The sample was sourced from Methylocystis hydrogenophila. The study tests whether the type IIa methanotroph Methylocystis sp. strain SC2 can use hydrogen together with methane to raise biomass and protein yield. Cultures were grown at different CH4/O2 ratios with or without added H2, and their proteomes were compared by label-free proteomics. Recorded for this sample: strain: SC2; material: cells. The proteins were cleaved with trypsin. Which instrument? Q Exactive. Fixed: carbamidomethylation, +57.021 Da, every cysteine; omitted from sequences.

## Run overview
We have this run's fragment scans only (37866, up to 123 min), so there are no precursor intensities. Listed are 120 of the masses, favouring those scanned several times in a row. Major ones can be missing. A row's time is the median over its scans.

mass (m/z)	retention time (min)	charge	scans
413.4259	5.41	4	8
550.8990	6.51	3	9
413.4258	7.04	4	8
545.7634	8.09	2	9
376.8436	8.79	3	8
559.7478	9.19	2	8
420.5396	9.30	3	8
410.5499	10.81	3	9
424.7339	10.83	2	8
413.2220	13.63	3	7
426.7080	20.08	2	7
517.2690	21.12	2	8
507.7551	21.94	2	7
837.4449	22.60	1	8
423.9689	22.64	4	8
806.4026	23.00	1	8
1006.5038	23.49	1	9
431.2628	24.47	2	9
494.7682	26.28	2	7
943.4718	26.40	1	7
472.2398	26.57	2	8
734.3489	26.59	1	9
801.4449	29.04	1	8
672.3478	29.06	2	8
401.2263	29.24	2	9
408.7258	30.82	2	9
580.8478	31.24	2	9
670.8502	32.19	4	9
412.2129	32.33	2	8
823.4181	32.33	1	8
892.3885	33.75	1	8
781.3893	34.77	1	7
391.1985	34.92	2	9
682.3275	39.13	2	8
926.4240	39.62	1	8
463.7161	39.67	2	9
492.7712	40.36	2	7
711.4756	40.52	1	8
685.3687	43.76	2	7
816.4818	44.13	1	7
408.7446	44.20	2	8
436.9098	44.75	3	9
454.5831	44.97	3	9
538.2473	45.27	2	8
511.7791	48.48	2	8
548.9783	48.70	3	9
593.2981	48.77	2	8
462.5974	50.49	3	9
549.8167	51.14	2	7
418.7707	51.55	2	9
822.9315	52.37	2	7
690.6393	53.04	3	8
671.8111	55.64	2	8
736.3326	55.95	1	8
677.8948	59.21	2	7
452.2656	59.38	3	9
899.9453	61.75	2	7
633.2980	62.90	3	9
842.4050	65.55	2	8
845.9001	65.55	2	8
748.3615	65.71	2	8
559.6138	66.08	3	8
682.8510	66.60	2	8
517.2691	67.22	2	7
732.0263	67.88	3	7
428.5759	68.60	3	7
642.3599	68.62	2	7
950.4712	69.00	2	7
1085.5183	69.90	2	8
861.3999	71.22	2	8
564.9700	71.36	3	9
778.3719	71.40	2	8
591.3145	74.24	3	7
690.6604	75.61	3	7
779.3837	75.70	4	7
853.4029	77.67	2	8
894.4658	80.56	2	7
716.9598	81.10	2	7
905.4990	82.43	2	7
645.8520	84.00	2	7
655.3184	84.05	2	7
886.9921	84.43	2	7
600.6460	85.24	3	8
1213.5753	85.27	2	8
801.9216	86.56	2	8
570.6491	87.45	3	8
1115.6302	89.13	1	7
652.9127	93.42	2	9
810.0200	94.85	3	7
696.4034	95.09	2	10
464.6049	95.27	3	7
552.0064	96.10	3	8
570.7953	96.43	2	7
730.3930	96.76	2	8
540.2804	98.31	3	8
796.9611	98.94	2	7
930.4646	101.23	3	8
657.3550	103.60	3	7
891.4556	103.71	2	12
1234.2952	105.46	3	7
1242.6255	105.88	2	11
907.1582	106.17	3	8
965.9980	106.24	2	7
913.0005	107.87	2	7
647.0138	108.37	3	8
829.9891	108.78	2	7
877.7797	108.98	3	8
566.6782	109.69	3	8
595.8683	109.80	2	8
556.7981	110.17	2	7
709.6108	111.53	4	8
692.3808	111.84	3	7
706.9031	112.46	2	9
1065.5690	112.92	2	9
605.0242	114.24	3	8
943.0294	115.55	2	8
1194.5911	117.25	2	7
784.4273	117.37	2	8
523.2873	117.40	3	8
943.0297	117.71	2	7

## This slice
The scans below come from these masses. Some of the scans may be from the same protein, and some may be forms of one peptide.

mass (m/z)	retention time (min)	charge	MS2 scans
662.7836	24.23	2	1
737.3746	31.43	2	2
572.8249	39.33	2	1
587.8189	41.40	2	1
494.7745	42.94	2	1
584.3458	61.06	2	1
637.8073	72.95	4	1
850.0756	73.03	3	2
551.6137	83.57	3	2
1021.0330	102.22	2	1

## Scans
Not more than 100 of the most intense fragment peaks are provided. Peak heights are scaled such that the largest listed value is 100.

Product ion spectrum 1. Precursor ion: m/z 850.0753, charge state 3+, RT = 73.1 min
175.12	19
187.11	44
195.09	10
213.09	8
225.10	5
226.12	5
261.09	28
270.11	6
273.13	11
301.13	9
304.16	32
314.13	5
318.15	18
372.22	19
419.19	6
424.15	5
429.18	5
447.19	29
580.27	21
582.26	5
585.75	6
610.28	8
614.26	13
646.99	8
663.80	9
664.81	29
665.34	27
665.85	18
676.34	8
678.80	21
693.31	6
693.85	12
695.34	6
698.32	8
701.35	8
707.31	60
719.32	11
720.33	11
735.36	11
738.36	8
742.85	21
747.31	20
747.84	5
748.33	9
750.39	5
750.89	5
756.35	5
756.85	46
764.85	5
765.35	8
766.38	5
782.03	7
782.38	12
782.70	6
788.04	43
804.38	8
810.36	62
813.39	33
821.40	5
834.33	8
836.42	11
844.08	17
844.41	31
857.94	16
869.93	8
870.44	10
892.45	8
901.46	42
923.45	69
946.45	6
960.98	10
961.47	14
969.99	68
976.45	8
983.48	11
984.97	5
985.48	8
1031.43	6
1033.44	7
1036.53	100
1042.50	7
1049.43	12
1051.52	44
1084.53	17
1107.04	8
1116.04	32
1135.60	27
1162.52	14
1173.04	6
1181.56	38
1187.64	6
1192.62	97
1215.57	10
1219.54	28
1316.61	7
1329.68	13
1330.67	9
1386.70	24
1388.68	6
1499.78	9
Interpreted peaks:
175.12: y1 +R
304.16: y2 +E
580.27: y4 +FE
810.36: y6 +TE
923.45: y7 +L
1036.53: y8 +L
1135.60: y9 +V
1192.62: y10 +G
1329.68: y11 +H
1386.70: y12 +G
693.85: y12^2
1499.78: y13 +I
750.39: y13^2
857.94: y15^2 +SQ
901.46: y16^2 +S
969.99: y17^2 +H
1051.52: y18^2 +Y
1116.04: y19^2 +E
1181.56: y20^2 +M
788.04: y20^3
187.11: b2 +SV
318.15: b3 +M
447.19: b4 +E
747.31: b6 +YH
1049.43: b9 +SSQ
1162.52: b10 +I
1219.54: b11 +G
678.80: b12^2 +H
707.31: b13^2 +G
756.85: b14^2 +V
813.39: b15^2 +L
869.93: b16^2 +L
984.97: b18^2 +TE
892.45: y16-18^2
960.98: y17-18^2
961.47: y17-17^2
1107.04: y19-18^2
1173.04: y20-17^2
429.18: b4-18
1031.43: b9-18
698.32: b13-18^2
747.84: b14-18^2
748.33: b14-17^2
804.38: b15-18^2
419.19: a4
719.32: a6
844.08: p-18^3
844.41: p-17^3
195.09: int GH
225.10: int HS
261.09: int ME
301.13: int YH
424.15: int MEY
750.89: y13^2 iso1
870.44: b16^2 iso1
Call: SVMEYHSSQIGHGVLLTEFEER [99%]
Source protein: DUF4164 family protein (F7D13_08660, A0ABX6EI95, Methylocystis rosea)

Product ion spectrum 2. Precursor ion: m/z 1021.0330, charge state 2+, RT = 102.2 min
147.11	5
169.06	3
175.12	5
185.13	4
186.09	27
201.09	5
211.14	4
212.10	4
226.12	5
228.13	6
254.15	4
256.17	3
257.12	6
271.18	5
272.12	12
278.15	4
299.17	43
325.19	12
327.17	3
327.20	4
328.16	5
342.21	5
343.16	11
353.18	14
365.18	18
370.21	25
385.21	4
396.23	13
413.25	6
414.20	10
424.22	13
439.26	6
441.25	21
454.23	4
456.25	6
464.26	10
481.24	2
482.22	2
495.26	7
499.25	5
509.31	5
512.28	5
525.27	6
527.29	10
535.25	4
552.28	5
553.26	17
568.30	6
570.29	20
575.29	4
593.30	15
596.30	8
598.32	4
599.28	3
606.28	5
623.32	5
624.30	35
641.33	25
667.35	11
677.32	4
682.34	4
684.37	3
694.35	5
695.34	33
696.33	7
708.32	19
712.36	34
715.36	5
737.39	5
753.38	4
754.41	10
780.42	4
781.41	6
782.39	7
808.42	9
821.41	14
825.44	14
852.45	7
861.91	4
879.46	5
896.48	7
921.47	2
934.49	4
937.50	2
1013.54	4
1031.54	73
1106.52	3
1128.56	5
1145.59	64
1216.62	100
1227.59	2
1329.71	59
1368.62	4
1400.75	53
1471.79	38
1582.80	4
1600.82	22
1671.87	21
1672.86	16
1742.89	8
Interpreted peaks:
147.11: y1 +K
278.15: y2 +M
365.18: y3 +S
464.26: y4 +V
593.30: y5 +E
708.32: y6 +D
821.41: y7 +L
934.49: y8 +L
1031.54: y9 +P
1145.59: y10 +N
1216.62: y11 +A
1329.71: y12 +I
1400.75: y13 +A
1471.79: y14 +A
1600.82: y15 +E
1671.87: y16 +A
1742.89: y17 +A
186.09: b2 +AN
299.17: b3 +L
370.21: b4 +A
441.25: b5 +A
570.29: b6 +E
641.33: b7 +A
712.36: b8 +A
825.44: b9 +I
896.48: b10 +A
575.29: y5-18
1013.54: y9-18
1128.56: y10-17
1582.80: y15-18
169.06: b2-17
353.18: b4-17
424.22: b5-17
552.28: b6-18
553.26: b6-17
623.32: b7-18
624.30: b7-17
694.35: b8-18
695.34: b8-17
808.42: b9-17
879.46: b10-17
271.18: a3
342.21: a4
413.25: a5
684.37: a8
185.13: int LA
201.09: int AE
211.14: int PL
212.10: int NP
228.13: int NL
256.17: int LAA
272.12: int AAE
325.19: int NPL
327.20: int AAIA
343.16: int AAEA
385.21: int LAAE
396.23: int IANP
439.26: int PLLD
568.30: int PLLDE
Call: ANLAAEAAIANPLLDEVSMK [98%]
Source protein: Cell division protein FtsZ (ftsZ, A0ABX6EKB3, Methylocystis rosea)

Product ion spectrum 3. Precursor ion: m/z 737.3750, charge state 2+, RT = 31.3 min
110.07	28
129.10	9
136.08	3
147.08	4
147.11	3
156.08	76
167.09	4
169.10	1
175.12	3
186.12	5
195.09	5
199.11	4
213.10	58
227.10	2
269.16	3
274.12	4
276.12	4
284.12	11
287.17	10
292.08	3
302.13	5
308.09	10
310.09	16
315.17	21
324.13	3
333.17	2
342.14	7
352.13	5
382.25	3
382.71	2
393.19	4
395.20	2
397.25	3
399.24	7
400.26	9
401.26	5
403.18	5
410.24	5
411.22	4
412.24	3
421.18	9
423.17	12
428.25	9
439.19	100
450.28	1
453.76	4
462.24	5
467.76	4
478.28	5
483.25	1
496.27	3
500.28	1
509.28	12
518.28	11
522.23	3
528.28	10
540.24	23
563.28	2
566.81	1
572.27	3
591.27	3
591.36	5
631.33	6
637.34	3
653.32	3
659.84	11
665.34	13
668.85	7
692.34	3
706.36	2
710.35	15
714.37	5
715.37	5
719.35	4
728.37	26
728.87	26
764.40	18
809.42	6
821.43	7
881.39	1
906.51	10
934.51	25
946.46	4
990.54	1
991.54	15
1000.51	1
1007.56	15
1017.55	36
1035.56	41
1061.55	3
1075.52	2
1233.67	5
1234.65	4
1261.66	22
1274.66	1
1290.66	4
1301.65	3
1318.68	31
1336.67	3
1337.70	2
Interpreted peaks:
156.08: y1 +H
213.10: y2 +G
342.14: y3 +E
439.19: y4 +P
540.24: y5 +T
710.35: y7 +GL
809.42: y8 +V
1075.52: y10 +EH
399.24: b3 +RLE
528.28: b4 +E
665.34: b5 +H
764.40: b6 +V
382.71: b6^2
821.43: b7 +G
411.22: b7^2
934.51: b8 +L
467.76: b8^2
1035.56: b9 +T
518.28: b9^2
566.81: b10^2 +P
1261.66: b11 +E
631.33: b11^2
1318.68: b12 +G
659.84: b12^2
195.09: y2-18
324.13: y3-18
421.18: y4-18
522.23: y5-18
692.34: y7-18
1017.55: b9-18
509.28: b9-18^2
1301.65: b12-17
500.28: a4
637.34: a5
906.51: a8
1007.56: a9
1233.67: a11
728.37: p-18^2
199.11: int TP
227.10: int PE
284.12: int PEG
110.07: Imm-H
728.87: p-18^2 iso1
Call: RLEEHVGLTPEGH [99%]
Source protein: DUF4164 family protein (F7D13_08660, A0ABX6EI95, Methylocystis rosea)

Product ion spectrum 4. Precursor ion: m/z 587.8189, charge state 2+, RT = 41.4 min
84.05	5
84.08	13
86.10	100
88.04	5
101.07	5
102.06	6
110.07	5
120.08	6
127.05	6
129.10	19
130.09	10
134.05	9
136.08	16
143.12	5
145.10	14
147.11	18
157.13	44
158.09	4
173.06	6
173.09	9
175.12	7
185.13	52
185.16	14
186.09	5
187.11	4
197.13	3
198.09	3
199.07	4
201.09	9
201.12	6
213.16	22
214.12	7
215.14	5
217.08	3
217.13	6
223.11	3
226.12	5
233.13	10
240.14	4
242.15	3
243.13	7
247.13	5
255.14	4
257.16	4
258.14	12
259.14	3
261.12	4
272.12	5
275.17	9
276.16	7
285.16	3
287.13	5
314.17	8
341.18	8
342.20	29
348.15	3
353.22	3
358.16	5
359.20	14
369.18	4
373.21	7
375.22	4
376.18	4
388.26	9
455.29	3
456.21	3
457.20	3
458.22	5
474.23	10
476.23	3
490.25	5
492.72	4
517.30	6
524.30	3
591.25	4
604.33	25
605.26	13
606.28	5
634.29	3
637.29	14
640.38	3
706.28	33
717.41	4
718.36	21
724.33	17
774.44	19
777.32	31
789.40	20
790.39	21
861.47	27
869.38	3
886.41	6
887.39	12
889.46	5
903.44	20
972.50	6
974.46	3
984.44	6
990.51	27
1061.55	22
Interpreted peaks:
147.11: y1 +K
275.17: y2 +Q
388.26: y3 +L
517.30: y4 +E
604.33: y5 +S
717.41: y6 +I
774.44: y7 +G
861.47: y8 +S
990.51: y9 +E
1061.55: y10 +A
185.13: b2 +IA
314.17: b3 +E
458.22: b5 +SG
129.10: y1-18
130.09: y1-17
257.16: y2-18
258.14: y2-17
972.50: y9-18
157.13: a2
84.05: Imm-E-18
84.08: Imm-K-17
86.10: Imm-L/I
101.07: Imm-Q
102.06: Imm-E
Call: IAESGISELQK [99%]
Source protein: Cell division protein FtsZ (ftsZ, A0ABX6EKB3, Methylocystis rosea)

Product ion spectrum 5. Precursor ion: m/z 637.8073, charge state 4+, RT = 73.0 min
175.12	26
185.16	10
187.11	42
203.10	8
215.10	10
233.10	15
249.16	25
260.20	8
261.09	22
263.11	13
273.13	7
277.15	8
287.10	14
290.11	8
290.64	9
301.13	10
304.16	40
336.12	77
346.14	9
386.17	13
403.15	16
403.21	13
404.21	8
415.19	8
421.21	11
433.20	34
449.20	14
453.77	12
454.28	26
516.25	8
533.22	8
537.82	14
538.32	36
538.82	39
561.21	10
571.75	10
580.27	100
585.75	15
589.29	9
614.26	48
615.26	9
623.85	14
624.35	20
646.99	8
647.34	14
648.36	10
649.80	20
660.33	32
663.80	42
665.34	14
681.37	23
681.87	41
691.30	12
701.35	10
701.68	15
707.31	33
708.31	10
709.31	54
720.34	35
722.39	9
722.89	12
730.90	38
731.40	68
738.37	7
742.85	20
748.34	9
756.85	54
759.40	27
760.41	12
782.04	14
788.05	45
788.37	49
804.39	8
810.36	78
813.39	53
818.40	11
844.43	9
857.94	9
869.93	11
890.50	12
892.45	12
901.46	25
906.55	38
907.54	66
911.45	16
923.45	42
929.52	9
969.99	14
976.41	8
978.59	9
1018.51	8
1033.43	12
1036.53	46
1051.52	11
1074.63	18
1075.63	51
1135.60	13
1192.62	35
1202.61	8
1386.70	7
The same neutral mass as scan 1, in a different charge state and at about the same time. The peaks in common include that scan's y8, y9, y10, y12, y15^2, y16^2, y17^2 and y18^2.
Interpreted peaks:
175.12: y1 +R
304.16: y2 +E
433.20: y3 +E
580.27: y4 +F
290.64: y4^2
709.31: y5 +E
810.36: y6 +T
923.45: y7 +L
1036.53: y8 +L
1135.60: y9 +V
1192.62: y10 +G
665.34: y11^2 +H
1386.70: y12 +G
857.94: y15^2 +SQI
901.46: y16^2 +S
969.99: y17^2 +H
646.99: y17^3
1051.52: y18^2 +Y
701.35: y18^3
187.11: b2 +SV
707.31: b13^2
756.85: b14^2 +V
813.39: b15^2 +L
869.93: b16^2 +L
415.19: y3-18
691.30: y5-18
892.45: y16-18^2
748.34: b14-17^2
804.39: b15-18^2
911.45: b17-18^2
561.21: int MEYH
701.68: y18^3 iso1
Call: SVMEYHSSQIGHGVLLTEFEER [99%]
Source protein: DUF4164 family protein (F7D13_08660, A0ABX6EI95, Methylocystis rosea)
Likely also present: GDYIVDGNPAPHDILAIK/3 at m/z 636.67, with y2 260.20, b3 336.12, b4 449.20, y8 906.55, y10 1074.63

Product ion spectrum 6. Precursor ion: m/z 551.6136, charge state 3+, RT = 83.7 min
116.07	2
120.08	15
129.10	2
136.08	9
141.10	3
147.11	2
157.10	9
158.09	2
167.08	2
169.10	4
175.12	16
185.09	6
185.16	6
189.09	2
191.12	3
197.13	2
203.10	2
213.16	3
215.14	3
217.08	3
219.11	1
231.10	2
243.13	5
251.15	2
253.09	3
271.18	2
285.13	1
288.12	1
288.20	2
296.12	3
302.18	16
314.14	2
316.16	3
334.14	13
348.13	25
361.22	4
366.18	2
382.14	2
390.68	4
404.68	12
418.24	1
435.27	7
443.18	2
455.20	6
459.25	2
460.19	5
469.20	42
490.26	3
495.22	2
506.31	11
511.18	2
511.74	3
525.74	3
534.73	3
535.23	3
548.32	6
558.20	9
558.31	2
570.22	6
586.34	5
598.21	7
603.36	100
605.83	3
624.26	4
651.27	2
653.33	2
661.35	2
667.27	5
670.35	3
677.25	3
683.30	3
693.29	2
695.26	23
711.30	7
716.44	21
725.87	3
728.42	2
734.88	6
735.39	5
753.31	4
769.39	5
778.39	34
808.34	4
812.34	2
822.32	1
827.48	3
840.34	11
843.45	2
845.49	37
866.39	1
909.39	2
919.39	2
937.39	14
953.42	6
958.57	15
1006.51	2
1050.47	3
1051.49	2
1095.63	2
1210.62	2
Interpreted peaks:
175.12: y1 +R
288.20: y2 +L
435.27: y3 +F
506.31: y4 +A
603.36: y5 +P
302.18: y5^2
716.44: y6 +I
845.49: y7 +E
958.57: y8 +L
1095.63: y9 +H
548.32: y9^2
605.83: y10^2 +D
670.35: y11^2 +E
734.88: y12^2 +E
778.39: y13^2 +S
185.09: b2 +PS
314.14: b3 +E
443.18: b4 +E
558.20: b5 +D
695.26: b6 +H
348.13: b6^2
808.34: b7 +L
404.68: b7^2
937.39: b8 +E
469.20: b8^2
1050.47: b9 +I
525.74: b9^2
158.09: y1-17
271.18: y2-17
418.24: y3-17
586.34: y5-17
827.48: y7-18
661.35: y11-18^2
725.87: y12-18^2
769.39: y13-18^2
167.08: b2-18
296.12: b3-18
677.25: b6-18
919.39: b8-18
460.19: b8-18^2
157.10: a2
667.27: a6
909.39: a8
141.10: int PA-28
169.10: int PA
189.09: int SE-28
191.12: int AF-28
215.14: int LE-28
217.08: int SE
219.11: int AF
243.13: int LE
251.15: int HL
253.09: int DH
316.16: int PAF
366.18: int DHL
382.14: int EDH
495.22: int EDHL
511.18: int EEDH
120.08: Imm-F
Call: PSEEDHLEIPAFLR [99%]
Source protein: Cell division protein FtsZ (ftsZ, A0ABX6EKB3, Methylocystis rosea)

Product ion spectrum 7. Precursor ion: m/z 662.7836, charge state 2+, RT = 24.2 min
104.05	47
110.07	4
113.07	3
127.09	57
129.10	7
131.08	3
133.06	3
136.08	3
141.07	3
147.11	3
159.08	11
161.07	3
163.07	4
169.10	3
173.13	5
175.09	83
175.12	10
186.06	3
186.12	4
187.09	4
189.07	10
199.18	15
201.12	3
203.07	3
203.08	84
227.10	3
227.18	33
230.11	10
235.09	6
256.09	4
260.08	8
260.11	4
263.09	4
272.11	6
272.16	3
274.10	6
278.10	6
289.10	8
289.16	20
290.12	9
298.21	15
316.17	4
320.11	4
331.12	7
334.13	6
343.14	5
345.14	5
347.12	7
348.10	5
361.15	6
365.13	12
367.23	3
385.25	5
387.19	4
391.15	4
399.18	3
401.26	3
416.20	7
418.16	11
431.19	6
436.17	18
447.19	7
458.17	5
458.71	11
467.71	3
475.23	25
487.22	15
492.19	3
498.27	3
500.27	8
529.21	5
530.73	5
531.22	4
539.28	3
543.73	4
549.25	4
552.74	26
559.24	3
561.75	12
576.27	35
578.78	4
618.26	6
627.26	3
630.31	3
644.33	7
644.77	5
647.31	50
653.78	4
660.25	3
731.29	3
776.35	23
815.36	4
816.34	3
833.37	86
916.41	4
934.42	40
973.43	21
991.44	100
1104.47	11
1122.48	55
Interpreted peaks:
175.12: y1 +R
289.16: y2 +N
475.23: y4 +GE
576.27: y5 +T
647.31: y6 +A
776.35: y7 +E
833.37: y8 +G
934.42: y9 +T
467.71: y9^2
991.44: y10 +G
1122.48: y11 +M
561.75: y11^2
627.26: y12^2 +M
203.08: b2 +AM
334.13: b3 +M
391.15: b4 +G
492.19: b5 +T
815.36: y8-18
816.34: y8-17
916.41: y9-18
458.71: y9-18^2
973.43: y10-18
487.22: y10-18^2
1104.47: y11-18
552.74: y11-18^2
618.26: y12-18^2
660.25: b7-18
731.29: b8-18
175.09: a2
653.78: p-18^2
131.08: int GT-28
141.07: int GT-18
159.08: int GT
161.07: int MG-28
189.07: int MG
230.11: int ATG
235.09: int MM-28
263.09: int MM
272.11: int MGT-18
290.12: int MGT
320.11: int MMG
345.14: int GTGE
104.05: Imm-M
Call: AMMGTGEATGENR [99%]
Source protein: Cell division protein FtsZ (ftsZ, A0ABX6EKB3, Methylocystis rosea)

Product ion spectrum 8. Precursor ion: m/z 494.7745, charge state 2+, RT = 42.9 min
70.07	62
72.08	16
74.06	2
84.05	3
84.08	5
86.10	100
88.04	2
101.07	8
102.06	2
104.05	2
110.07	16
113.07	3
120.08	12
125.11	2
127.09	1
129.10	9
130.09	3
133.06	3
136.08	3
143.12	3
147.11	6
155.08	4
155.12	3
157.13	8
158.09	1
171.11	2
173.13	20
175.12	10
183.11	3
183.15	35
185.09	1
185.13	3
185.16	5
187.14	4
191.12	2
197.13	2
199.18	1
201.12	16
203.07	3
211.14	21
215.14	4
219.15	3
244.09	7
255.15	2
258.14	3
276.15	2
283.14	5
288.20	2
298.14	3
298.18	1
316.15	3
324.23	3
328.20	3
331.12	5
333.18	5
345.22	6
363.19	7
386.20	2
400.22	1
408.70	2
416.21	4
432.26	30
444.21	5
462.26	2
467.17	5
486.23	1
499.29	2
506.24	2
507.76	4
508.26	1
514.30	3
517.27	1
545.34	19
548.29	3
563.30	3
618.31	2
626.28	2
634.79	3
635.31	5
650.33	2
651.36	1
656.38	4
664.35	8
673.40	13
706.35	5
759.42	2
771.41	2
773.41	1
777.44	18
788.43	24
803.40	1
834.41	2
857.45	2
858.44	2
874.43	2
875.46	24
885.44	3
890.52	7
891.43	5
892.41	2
Interpreted peaks:
175.12: y1 +R
288.20: y2 +L
345.22: y3 +G
432.26: y4 +S
545.34: y5 +I
673.40: y6 +Q
788.43: y7 +D
875.46: y8 +S
201.12: b2 +LS
316.15: b3 +D
444.21: b4 +Q
158.09: y1-17
328.20: y3-17
656.38: y6-17
771.41: y7-17
386.20: y7-17^2
857.45: y8-18
858.44: y8-17
183.11: b2-18
298.14: b3-18
173.13: a2
416.21: a4
143.12: int GL-28
171.11: int GL
203.07: int SD
244.09: int DQ
258.14: int ISG
331.12: int SDQ
84.05: Imm-Q-17
86.10: Imm-L/I
88.04: Imm-D
101.07: Imm-Q
Call: LSDQISGLR [99%]
Source protein: DUF4164 family protein (F7D13_08660, A0ABX6EI95, Methylocystis rosea)

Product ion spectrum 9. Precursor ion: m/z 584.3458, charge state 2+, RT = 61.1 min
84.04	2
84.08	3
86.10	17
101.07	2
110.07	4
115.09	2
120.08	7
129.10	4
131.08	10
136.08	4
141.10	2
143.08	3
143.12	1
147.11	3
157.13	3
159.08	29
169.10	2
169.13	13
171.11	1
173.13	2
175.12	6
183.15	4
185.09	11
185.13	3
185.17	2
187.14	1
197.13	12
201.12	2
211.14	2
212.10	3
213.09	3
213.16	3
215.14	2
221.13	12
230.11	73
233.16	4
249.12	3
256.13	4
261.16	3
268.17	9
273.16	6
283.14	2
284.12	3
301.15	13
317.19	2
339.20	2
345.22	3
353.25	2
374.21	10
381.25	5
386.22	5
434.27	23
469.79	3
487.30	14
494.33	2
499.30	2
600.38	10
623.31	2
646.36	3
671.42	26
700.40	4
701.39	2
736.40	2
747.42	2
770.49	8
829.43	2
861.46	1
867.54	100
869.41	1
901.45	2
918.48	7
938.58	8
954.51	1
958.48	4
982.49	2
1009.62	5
Interpreted peaks:
175.12: y1 +R
487.30: y4 +QIA
671.42: y6 +IA
770.49: y7 +V
867.54: y8 +P
434.27: y8^2
938.58: y9 +A
469.79: y9^2
1009.62: y10 +A
159.08: b2 +TG
230.11: b3 +A
301.15: b4 +A
212.10: b3-18
283.14: b4-18
131.08: a2
273.16: a4
115.09: int AA-28
141.10: int AP-28
143.08: int AA
157.13: int IA-28
169.10: int AP
169.13: int PV-28
185.13: int IA
185.17: int VI-28
197.13: int PV
213.16: int VI
268.17: int APV
339.20: int AAPV
381.25: int APVI
84.04: Imm-Q-17
86.10: Imm-L/I
101.07: Imm-Q
Call: TGAAPVIAQIAR [95%]
Source protein: Cell division protein FtsZ (ftsZ, A0ABX6EKB3, Methylocystis rosea)

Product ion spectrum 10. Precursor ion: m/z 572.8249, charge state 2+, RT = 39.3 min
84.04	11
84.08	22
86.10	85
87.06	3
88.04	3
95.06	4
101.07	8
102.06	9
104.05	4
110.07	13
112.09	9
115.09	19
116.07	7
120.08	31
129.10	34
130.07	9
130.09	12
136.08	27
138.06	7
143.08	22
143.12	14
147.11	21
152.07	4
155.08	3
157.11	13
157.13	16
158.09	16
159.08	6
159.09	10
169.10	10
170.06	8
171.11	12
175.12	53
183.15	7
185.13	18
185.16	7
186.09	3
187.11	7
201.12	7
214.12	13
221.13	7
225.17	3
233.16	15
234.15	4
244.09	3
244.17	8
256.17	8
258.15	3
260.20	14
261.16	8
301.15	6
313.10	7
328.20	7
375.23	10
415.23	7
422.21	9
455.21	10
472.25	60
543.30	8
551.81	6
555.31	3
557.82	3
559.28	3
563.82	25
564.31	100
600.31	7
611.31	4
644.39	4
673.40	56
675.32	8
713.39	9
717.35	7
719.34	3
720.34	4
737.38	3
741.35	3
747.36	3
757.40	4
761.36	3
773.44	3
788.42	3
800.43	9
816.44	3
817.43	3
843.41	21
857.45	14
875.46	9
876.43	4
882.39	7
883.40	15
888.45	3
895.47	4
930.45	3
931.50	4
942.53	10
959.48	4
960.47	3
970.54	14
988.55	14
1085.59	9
Compared with scan 8, the neutral mass is about 156.10 Da heavier. Shared peaks include scan 8's y1, y6, y7 and y8. Shifted by that mass: scan 8's b3 to 472.25 (b4 here), b4 to 600.31 (b5 here).
Interpreted peaks:
175.12: y1 +R
673.40: y6
788.42: y7 +D
875.46: y8 +S
988.55: y9 +L
472.25: b4
600.31: b5 +Q
713.39: b6 +I
800.43: b7 +S
857.45: b8 +G
970.54: b9 +L
157.11: y1-18
158.09: y1-17
328.20: y3-17
415.23: y4-17
942.53: a9
563.82: p-18^2
564.31: p-17^2
143.12: int GL-28
171.11: int GL
201.12: int LS
244.09: int DQ
258.15: int ISG
84.04: Imm-Q-17
86.10: Imm-L/I
88.04: Imm-D
101.07: Imm-Q
112.09: Imm-R-17
Call: RLSDQISGLR [99%]
Source protein: DUF4164 family protein (F7D13_08660, A0ABX6EI95, Methylocystis rosea)

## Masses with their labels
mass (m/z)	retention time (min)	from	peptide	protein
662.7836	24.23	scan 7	AMMGTGEATGENR	ftsZ
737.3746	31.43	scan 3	RLEEHVGLTPEGH	DUF4164 family protein (A0ABX6EI95)
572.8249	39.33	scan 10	RLSDQISGLR	DUF4164 family protein (A0ABX6EI95)
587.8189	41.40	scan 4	IAESGISELQK	ftsZ
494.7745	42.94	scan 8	LSDQISGLR	DUF4164 family protein (A0ABX6EI95)
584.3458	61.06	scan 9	TGAAPVIAQIAR	ftsZ
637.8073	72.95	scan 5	SVMEYHSSQIGHGVLLTEFEER	DUF4164 family protein (A0ABX6EI95)
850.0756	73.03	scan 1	SVMEYHSSQIGHGVLLTEFEER	DUF4164 family protein (A0ABX6EI95)
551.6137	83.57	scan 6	PSEEDHLEIPAFLR	ftsZ
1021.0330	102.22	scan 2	ANLAAEAAIANPLLDEVSMK	ftsZ

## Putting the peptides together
- Scans 1, 3, 5, 8 and 10: 4 peptides of DUF4164 family protein (F7D13_08660, A0ABX6EI95, Methylocystis rosea). These scans cover residues 68-77, 79-100 and 103-115 of its 115 residues.
- Scans 2, 4, 6, 7 and 9: 5 peptides of Cell division protein FtsZ (ftsZ, A0ABX6EKB3, Methylocystis rosea). These scans cover residues 114-125, 149-159, 227-259 and 526-539 of its 544 residues.